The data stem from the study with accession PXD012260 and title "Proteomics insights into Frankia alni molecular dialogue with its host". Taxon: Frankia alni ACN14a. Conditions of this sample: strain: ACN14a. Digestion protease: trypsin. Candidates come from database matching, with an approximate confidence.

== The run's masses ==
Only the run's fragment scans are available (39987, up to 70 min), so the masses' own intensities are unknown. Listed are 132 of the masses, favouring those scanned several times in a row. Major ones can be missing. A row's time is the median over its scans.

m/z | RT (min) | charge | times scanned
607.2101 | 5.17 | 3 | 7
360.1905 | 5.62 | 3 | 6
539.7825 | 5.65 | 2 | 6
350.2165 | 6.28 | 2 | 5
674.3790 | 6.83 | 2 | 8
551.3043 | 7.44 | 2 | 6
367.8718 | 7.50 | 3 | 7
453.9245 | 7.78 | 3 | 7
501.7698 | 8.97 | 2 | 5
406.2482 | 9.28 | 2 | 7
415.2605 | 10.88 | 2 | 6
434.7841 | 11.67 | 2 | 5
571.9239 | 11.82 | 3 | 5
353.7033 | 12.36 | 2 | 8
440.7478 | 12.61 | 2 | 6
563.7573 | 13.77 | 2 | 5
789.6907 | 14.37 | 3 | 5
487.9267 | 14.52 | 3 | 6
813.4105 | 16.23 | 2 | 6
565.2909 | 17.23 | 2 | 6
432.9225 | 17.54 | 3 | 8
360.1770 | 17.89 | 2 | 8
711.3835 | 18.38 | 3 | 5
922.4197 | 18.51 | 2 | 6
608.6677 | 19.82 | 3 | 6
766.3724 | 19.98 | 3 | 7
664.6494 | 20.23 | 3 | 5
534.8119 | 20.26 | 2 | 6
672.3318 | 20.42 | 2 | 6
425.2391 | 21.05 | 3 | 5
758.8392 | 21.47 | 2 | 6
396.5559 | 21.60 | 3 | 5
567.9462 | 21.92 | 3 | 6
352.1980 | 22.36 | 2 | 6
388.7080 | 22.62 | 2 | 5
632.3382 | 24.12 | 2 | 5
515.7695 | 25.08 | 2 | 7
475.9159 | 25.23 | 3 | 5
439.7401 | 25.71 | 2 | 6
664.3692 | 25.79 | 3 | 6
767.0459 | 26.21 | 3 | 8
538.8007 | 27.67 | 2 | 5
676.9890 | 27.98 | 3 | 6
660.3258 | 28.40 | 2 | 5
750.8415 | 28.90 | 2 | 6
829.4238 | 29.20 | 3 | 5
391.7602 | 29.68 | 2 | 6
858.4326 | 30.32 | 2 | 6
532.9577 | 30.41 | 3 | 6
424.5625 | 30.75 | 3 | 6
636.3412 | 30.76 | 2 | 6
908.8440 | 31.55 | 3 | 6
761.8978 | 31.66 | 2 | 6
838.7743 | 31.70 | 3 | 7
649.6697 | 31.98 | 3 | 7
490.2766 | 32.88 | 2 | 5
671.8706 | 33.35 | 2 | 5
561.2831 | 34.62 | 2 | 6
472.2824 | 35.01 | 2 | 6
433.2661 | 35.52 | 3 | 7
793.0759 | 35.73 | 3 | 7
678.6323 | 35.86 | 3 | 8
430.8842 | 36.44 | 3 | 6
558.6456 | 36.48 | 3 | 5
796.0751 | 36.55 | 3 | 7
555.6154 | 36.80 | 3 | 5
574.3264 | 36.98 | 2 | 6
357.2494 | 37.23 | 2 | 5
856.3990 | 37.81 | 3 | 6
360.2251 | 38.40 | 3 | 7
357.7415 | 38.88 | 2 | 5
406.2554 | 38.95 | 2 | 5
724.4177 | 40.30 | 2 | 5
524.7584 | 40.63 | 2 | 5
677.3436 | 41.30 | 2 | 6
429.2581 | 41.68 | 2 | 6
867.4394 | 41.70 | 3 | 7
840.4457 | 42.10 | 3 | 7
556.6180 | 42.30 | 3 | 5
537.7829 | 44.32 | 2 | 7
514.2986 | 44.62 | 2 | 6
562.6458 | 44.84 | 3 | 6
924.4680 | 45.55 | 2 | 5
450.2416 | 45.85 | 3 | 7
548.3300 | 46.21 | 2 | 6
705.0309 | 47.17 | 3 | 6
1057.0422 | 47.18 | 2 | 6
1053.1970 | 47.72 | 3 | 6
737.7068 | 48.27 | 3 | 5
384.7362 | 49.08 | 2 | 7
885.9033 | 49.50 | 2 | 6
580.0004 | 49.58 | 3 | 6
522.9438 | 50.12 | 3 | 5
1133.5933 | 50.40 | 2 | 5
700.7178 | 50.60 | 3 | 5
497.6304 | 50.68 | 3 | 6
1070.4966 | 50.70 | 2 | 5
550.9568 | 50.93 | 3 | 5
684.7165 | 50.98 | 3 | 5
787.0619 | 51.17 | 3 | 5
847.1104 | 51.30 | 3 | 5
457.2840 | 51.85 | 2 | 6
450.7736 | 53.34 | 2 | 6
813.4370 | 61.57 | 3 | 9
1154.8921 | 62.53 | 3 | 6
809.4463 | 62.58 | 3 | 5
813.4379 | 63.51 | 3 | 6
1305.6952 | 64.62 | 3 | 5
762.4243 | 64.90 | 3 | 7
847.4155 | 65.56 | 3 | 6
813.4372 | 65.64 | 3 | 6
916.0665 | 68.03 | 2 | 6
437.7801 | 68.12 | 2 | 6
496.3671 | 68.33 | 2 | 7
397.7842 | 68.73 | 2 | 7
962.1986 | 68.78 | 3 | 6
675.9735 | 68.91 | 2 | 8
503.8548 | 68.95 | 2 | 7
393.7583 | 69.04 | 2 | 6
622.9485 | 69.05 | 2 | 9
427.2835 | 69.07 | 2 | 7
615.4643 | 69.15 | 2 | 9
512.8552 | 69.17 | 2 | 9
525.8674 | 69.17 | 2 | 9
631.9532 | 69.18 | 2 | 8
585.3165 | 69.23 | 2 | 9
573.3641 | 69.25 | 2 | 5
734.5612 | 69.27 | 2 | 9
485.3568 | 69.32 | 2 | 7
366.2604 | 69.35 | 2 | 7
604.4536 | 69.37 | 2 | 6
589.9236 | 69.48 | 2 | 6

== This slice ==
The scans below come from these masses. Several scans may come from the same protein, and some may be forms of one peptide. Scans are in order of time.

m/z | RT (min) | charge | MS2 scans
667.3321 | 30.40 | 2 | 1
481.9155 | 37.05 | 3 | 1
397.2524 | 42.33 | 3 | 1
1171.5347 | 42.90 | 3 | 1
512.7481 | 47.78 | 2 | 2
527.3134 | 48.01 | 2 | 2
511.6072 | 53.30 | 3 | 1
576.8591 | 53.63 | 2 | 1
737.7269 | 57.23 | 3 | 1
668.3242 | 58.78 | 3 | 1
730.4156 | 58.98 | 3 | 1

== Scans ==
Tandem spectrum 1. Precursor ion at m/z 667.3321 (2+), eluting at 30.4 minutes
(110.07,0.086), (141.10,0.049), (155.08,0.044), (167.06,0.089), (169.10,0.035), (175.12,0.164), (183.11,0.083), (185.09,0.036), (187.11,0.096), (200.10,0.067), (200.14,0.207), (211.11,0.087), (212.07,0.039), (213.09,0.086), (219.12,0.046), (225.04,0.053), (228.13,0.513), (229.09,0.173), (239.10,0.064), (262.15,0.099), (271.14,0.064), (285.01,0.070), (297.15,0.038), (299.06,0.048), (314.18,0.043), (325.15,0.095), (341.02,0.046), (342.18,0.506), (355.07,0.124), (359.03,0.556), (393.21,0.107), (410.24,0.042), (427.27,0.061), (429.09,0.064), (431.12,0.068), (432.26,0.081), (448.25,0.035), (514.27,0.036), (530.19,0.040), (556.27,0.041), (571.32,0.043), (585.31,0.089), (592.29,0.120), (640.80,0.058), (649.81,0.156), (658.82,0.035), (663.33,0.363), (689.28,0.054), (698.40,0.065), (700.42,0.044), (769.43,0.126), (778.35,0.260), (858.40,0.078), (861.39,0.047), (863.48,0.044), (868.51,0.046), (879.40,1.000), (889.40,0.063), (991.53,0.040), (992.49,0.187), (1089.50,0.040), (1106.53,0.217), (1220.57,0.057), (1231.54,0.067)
Call: INNITDAC(+57.02)GISR (99%)
Marked peaks:
175.12: y1
200.14: a2
211.11: b2-17
228.13: b2
229.09: NN internal
262.15: y2
314.18: a3
325.15: b3-17
342.18: b3
432.26: y4
592.29: y5
658.82: prec-17^2+
663.33: y6
778.35: y7
861.39: y8-18
879.40: y8
992.49: y9
1089.50: y10-17
1106.53: y10
1220.57: y11

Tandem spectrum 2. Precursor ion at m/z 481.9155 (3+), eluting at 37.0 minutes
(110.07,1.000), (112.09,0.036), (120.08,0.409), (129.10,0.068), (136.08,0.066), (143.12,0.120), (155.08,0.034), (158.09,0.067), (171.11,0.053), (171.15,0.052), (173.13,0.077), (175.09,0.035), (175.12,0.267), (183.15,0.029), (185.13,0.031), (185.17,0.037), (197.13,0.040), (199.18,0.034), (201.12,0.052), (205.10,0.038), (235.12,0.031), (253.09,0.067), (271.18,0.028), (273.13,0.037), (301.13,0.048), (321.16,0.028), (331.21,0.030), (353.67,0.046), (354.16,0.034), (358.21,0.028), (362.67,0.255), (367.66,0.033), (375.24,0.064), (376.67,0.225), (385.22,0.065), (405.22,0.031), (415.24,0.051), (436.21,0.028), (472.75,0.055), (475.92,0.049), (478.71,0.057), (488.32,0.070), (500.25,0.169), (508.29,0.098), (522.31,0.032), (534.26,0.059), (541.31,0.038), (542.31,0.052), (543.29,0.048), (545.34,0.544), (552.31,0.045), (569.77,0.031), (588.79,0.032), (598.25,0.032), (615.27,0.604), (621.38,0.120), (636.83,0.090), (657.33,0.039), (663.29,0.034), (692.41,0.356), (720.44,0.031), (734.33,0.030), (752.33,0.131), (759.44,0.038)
Call: RIDDDHFGLSLR (99%)
Marked peaks:
110.07: imm H
112.09: imm R-17
120.08: imm F
143.12: GL-28 internal
158.09: y1-17
171.11: GL internal
173.13: LS-28 internal
175.12: y1
201.12: LS internal
205.10: FG internal
253.09: DH internal
271.18: y2-17
358.21: y3-17
367.66: b6-18^2+
375.24: y3
376.67: b6^2+
385.22: b3
415.24: y7^2+
472.75: y8^2+
475.92: prec-18^3+
478.71: b8^2+
488.32: y4
500.25: b4
545.34: y5
569.77: b10-18^2+
598.25: b5-17
615.27: b5
692.41: y6
734.33: b6-18
752.33: b6

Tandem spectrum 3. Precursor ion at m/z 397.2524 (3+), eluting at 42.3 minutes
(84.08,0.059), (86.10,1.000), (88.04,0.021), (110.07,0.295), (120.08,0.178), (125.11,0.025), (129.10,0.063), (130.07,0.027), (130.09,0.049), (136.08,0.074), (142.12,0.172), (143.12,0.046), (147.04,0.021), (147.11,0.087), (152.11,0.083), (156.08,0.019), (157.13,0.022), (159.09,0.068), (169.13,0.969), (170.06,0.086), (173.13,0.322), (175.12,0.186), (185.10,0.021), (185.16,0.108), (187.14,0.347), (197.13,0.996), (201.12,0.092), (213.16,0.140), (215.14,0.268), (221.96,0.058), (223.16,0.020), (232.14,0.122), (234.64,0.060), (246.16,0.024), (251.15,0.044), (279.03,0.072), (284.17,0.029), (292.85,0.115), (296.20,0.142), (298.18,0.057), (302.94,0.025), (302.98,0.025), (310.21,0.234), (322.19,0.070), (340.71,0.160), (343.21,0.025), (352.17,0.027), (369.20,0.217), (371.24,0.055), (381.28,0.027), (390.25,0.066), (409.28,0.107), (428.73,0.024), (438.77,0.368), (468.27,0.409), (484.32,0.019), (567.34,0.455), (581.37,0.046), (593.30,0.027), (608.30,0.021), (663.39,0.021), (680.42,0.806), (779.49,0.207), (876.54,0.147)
Call: LTVPVLVVHGR (99%)
Marked peaks:
86.10: imm L/I
110.07: imm H
173.13: TV-28 internal
175.12: y1
185.10: y3^2+
185.16: VL-28 internal
187.14: a2
197.13: b2-18
201.12: TV internal
213.16: VL internal
215.14: b2
232.14: y2
234.64: y4^2+
284.17: y5^2+
292.85: y8^3+
296.20: b3-18
298.18: TVP internal
310.21: PVL internal
340.71: y6^2+
352.17: y3-17
369.20: y3
390.25: y7^2+
409.28: VPVL internal
438.77: y8^2+
468.27: y4
567.34: y5
663.39: y6-17
680.42: y6
779.49: y7
876.54: y8

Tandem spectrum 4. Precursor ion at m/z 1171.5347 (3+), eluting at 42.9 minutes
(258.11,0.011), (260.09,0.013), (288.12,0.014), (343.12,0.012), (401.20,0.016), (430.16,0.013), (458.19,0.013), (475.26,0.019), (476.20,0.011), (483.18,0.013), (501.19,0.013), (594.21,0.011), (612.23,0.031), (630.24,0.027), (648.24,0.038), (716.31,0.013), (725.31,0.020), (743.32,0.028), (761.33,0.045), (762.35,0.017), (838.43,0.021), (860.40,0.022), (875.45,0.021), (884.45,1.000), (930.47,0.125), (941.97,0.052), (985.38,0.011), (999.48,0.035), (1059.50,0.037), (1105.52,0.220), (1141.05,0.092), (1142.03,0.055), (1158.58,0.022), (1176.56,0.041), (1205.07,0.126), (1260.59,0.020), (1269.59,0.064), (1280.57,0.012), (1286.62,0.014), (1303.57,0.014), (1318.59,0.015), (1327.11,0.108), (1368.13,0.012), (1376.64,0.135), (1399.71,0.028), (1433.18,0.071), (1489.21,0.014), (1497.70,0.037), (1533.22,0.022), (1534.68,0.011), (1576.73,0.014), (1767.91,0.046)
Call: GDSTSAEIVDEGAAPDDDPRDLQVEPAGTETAAGR (99%)
Marked peaks:
258.11: EGA internal
260.09: b3
288.12: SAE internal
343.12: b4-18
401.20: SAEI internal
430.16: b5-18
475.26: y5
501.19: b6-18
630.24: b7-18
648.24: b7
743.32: b8-18
761.33: b8
860.40: b9
875.45: y17-18^2+
884.45: y17^2+
930.47: y10
941.97: y18^2+
999.48: y19^2+
1059.50: y11
1105.52: y21^2+
1141.05: y22^2+
1158.58: y12
1176.56: y23^2+
1205.07: y24^2+
1260.59: y25-18^2+
1269.59: y25^2+
1303.57: b14
1318.59: y26-17^2+
1327.11: y26^2+
1368.13: y27-17^2+
1376.64: y27^2+
1399.71: y14
1433.18: y28^2+
1497.70: y29^2+
1533.22: y30^2+
1576.73: y31^2+
1767.91: y17

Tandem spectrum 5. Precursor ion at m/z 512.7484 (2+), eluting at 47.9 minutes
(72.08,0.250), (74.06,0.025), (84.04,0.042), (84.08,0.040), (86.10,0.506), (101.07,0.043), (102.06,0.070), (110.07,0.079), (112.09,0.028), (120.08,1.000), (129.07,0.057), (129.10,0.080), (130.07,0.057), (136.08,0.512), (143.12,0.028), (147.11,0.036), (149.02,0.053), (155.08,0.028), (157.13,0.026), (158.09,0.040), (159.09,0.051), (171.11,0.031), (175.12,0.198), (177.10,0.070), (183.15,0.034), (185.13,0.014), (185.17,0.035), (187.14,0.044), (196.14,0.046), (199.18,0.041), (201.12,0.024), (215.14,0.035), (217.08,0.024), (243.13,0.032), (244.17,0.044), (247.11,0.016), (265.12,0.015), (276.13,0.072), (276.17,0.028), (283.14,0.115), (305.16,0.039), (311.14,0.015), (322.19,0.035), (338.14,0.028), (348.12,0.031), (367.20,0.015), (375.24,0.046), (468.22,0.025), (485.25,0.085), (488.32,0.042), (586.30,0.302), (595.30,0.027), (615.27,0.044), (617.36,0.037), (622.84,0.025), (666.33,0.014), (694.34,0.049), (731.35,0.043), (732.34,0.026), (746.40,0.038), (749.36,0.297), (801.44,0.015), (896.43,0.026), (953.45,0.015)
Call: AGFYTYFR (99%)
Marked peaks:
74.06: imm T
101.07: a2
112.09: imm R-17
120.08: imm F
129.07: b2
136.08: imm Y
158.09: y1-17
175.12: y1
247.11: YT-18 internal
265.12: YT internal
276.13: b3
283.14: FY-28 internal
305.16: y2-17
311.14: FY internal
322.19: y2
468.22: y3-17
485.25: y3
586.30: y4
731.35: y5-18
732.34: y5-17
749.36: y5
896.43: y6
953.45: y7

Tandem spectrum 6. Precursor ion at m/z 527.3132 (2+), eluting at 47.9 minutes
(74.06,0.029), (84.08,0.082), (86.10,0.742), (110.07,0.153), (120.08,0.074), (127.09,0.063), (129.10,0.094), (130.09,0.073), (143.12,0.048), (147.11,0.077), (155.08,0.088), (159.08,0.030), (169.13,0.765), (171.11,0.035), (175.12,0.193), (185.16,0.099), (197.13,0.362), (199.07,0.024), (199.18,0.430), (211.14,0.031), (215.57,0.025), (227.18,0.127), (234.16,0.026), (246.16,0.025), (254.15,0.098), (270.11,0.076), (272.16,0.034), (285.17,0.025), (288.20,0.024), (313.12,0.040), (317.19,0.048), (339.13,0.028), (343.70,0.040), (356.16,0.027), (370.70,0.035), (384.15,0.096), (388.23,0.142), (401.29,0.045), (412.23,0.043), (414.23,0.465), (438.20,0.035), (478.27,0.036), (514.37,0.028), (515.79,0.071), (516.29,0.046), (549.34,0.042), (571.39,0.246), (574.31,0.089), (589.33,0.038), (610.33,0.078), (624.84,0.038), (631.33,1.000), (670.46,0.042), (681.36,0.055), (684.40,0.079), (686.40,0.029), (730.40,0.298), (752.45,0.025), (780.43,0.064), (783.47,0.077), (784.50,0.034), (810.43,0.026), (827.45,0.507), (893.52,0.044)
Call: LLPVGWAAAR (99%)
Marked peaks:
86.10: imm L/I
169.13: PV-28 internal
175.12: y1
197.13: PV internal
199.18: a2
211.14: LP internal
227.18: b2
246.16: y2
254.15: PVG internal
317.19: y3
388.23: y4
414.23: y8^2+
574.31: y5
631.33: y6
730.40: y7
810.43: y8-17
827.45: y8

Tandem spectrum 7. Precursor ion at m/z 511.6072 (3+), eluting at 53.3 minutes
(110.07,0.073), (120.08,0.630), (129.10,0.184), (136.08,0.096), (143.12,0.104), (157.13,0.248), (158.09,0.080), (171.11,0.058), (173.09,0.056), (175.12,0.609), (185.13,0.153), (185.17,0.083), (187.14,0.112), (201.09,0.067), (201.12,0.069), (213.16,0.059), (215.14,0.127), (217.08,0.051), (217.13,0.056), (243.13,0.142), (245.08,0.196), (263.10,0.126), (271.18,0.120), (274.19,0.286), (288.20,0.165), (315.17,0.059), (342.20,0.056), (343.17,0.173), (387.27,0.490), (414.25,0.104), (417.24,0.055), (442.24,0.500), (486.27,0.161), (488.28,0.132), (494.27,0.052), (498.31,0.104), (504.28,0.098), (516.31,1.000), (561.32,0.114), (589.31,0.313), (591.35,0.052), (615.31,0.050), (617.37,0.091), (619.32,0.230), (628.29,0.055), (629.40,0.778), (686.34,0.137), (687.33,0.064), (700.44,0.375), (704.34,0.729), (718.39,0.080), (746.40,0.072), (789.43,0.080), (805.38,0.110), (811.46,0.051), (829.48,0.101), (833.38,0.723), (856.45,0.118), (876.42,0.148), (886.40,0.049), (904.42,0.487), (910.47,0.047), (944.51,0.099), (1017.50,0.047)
Call: RGEVFDEALEVLR (99%)
Marked peaks:
120.08: imm F
157.13: AL-28 internal
158.09: y1-17
173.09: EA-28 internal
175.12: y1
185.13: AL internal
185.17: VL-28 internal
201.09: EA internal
213.16: VL internal
215.14: LE-28 internal
217.08: DE-28 internal
243.13: LE internal
245.08: DE internal
263.10: FD internal
271.18: y2-17
288.20: y2
342.20: LEV internal
343.17: b3
387.27: y3
414.25: a4
442.24: b4
498.31: y4-18
516.31: y4
561.32: a5
589.31: b5
629.40: y5
700.44: y6
704.34: b6
805.38: a7
811.46: y7-18
829.48: y7
833.38: b7
876.42: a8
886.40: b8-18
904.42: b8
944.51: y8
1017.50: b9

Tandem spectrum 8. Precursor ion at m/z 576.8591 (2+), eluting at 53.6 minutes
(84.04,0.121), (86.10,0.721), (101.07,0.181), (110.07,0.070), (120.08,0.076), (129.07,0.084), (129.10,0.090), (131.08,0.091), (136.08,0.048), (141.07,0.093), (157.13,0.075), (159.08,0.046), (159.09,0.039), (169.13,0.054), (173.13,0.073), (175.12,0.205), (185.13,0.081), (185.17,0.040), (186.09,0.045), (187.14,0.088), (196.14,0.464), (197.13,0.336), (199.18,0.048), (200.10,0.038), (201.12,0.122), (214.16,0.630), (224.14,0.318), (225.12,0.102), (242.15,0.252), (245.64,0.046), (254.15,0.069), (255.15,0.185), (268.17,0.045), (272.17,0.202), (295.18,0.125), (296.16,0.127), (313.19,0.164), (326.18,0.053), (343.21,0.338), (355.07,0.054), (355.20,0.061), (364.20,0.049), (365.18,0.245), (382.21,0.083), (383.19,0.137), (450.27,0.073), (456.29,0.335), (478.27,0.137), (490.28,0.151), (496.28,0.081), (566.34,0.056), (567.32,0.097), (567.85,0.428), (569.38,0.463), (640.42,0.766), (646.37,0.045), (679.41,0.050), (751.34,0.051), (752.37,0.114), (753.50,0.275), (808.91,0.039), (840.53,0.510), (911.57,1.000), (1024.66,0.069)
Call: QLASLALLAPR (99%)
Marked peaks:
84.04: imm Q-17
86.10: imm L/I
101.07: a1
131.08: AS-28 internal
141.07: AS-18 internal
157.13: LA-28 internal
159.08: AS internal
173.13: SL-28 internal
175.12: y1
185.13: LA internal
201.12: SL internal
214.16: a2
224.14: b2-18
225.12: b2-17
242.15: b2
255.15: y2-17
272.17: y2
295.18: b3-18
296.16: b3-17
313.19: b3
326.18: y3-17
343.21: y3
382.21: b4-18
383.19: b4-17
456.29: y4
496.28: b5-17
566.34: b6-18
567.32: b6-17
567.85: prec-18^2+
569.38: y5
640.42: y6
679.41: b7-18
753.50: y7
840.53: y8
911.57: y9
1024.66: y10

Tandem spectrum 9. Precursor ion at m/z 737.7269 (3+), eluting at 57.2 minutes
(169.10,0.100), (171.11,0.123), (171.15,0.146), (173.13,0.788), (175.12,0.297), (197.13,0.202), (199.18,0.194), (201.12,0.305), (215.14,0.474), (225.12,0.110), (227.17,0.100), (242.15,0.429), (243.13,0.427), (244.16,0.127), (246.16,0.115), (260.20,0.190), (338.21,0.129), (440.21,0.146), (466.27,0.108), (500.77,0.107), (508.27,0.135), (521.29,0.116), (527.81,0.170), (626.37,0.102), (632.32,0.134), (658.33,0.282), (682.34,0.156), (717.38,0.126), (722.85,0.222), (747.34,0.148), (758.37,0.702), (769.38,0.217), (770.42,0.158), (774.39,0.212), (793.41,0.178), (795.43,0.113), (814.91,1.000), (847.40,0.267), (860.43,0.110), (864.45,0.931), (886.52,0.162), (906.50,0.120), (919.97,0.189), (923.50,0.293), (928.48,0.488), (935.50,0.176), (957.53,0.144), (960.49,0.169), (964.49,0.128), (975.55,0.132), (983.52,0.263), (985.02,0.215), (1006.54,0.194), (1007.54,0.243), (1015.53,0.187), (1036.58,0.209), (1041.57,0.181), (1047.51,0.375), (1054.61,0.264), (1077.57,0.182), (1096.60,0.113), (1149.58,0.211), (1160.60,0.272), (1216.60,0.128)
Call: ELLQVIAEWETIPRPC(+57.02)TR (99%)
Marked peaks:
175.12: y1
199.18: LL-28 internal
215.14: a2
225.12: b2-18
227.17: LL internal
242.15: LQ internal
243.13: b2
338.21: b3-18
466.27: b4-18
500.77: y8^2+
658.33: y10^2+
722.85: y11^2+
758.37: y12^2+
769.38: y6-17
814.91: y13^2+
864.45: y14^2+
919.97: y15-17^2+
928.48: y15^2+
983.52: y8-17
985.02: y16^2+
1041.57: y17^2+

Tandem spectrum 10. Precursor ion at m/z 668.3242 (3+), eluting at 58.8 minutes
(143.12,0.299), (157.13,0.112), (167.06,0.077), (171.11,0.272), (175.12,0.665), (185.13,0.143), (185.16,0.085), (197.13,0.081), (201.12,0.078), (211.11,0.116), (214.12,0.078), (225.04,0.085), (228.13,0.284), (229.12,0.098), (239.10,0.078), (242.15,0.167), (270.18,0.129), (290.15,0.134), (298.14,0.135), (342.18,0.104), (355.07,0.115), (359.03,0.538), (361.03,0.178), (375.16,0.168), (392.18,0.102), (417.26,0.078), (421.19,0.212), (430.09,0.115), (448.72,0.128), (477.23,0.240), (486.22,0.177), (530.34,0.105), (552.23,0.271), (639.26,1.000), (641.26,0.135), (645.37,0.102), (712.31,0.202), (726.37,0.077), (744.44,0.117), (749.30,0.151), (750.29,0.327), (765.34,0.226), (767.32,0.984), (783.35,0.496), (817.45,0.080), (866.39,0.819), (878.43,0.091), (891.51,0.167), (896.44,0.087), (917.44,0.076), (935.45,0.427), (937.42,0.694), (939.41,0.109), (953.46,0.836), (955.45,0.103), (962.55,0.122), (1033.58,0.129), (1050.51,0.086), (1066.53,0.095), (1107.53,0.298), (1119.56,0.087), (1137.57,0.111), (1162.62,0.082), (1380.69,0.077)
Call: TPTDAPEALGLAVQSMMDR (98%)
Marked peaks:
157.13: AL-28 internal
171.11: a2
175.12: y1
185.13: AL internal
242.15: ALG internal
290.15: y2
298.14: APE internal
375.16: y6-18^2+
421.19: y3
486.22: b5
552.23: y4
639.26: y5
712.31: b7
749.30: y6-18
750.29: y6-17
765.34: b8-18
767.32: y6
783.35: b8
866.39: y7
878.43: b9-18
896.44: b9
935.45: b10-18
937.42: y8
953.46: b10
1050.51: y9
1107.53: y10
1119.56: b12-18
1137.57: b12
Likely co-fragmented peptide: VQNVLASMEAAFVDIGKGR/3 at m/z 669.02, with b2 228.13, b3 342.18, y4 417.26, y5 530.34, y6 645.37, y7 744.44, y9 962.55, y10 1033.58, y11 1162.62, y13 1380.69

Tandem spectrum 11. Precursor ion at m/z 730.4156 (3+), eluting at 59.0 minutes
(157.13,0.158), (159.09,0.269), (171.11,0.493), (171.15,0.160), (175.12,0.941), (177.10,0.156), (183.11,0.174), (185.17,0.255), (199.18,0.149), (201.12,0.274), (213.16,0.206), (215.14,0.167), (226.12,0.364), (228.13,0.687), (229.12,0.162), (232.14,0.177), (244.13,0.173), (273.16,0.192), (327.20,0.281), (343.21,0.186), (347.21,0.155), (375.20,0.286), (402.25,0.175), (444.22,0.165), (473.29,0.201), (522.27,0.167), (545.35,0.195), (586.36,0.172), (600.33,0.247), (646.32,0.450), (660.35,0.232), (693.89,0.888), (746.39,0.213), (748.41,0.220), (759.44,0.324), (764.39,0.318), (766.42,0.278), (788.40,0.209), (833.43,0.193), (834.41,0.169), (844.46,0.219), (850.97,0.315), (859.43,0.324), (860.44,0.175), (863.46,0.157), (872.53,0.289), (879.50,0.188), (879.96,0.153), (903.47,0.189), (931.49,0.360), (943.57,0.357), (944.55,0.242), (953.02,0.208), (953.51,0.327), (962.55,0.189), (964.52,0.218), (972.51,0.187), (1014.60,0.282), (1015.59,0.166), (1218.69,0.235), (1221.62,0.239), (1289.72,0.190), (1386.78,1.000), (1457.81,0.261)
Call: IGIGFGSVAPAGFAALVDRLEK as its M+1 isotope (90%)
Marked peaks:
171.11: b2
226.12: PAG internal
228.13: GIG internal
244.13: GSV internal
375.20: GIGF internal
444.22: PAGFA internal
545.35: y4
693.89: y13^2+
759.44: y6
850.97: y17^2+
872.53: y7
943.57: y8
953.02: y19^2+
953.51: y19^2+ isotope
1014.60: y9
1218.69: y11
1289.72: y12
1386.78: y13
1457.81: y14

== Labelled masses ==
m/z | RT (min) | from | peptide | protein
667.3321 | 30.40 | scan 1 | INNITDAC(+57.02)GISR | HTH-type transcriptional regulator (Q0RJV5)
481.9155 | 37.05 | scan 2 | RIDDDHFGLSLR | Luciferase-like domain-containing protein (Q0RSM8)
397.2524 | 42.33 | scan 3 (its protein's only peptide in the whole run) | LTVPVLVVHGR | Hydrolase (Q0RFT9) (rests on one peptide)
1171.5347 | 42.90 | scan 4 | GDSTSAEIVDEGAAPDDDPRDLQVEPAGTETAAGR | HTH-type transcriptional regulator (Q0RJV5)
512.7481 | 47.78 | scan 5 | AGFYTYFR | HTH-type transcriptional regulator (Q0RJV5)
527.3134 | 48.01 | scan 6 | LLPVGWAAAR | Luciferase-like domain-containing protein (Q0RSM8)
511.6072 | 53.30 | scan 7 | RGEVFDEALEVLR | Luciferase-like domain-containing protein (Q0RSM8)
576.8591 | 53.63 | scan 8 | QLASLALLAPR | Luciferase-like domain-containing protein (Q0RSM8)
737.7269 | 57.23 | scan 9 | ELLQVIAEWETIPRPC(+57.02)TR | HTH-type transcriptional regulator (Q0RJV5)
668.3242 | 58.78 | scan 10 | TPTDAPEALGLAVQSMMDR | HTH-type transcriptional regulator (Q0RJV5)
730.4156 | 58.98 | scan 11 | IGIGFGSVAPAGFAALVDRLEK as its M+1 isotope | Luciferase-like domain-containing protein (Q0RSM8)

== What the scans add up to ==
- Scans 1, 4, 5, 9 and 10: 5 peptides of HTH-type transcriptional regulator (FRAAL3562, Q0RJV5). These scans cover residues 2-36, 66-85, 101-118 and 176-194 of its 225 residues.
- Scans 2, 6, 7, 8 and 11: 5 peptides of Luciferase-like domain-containing protein (FRAAL0761, Q0RSM8). These scans cover residues 5-26, 79-89, 140-152, 231-242 and 268-277 of its 322 residues.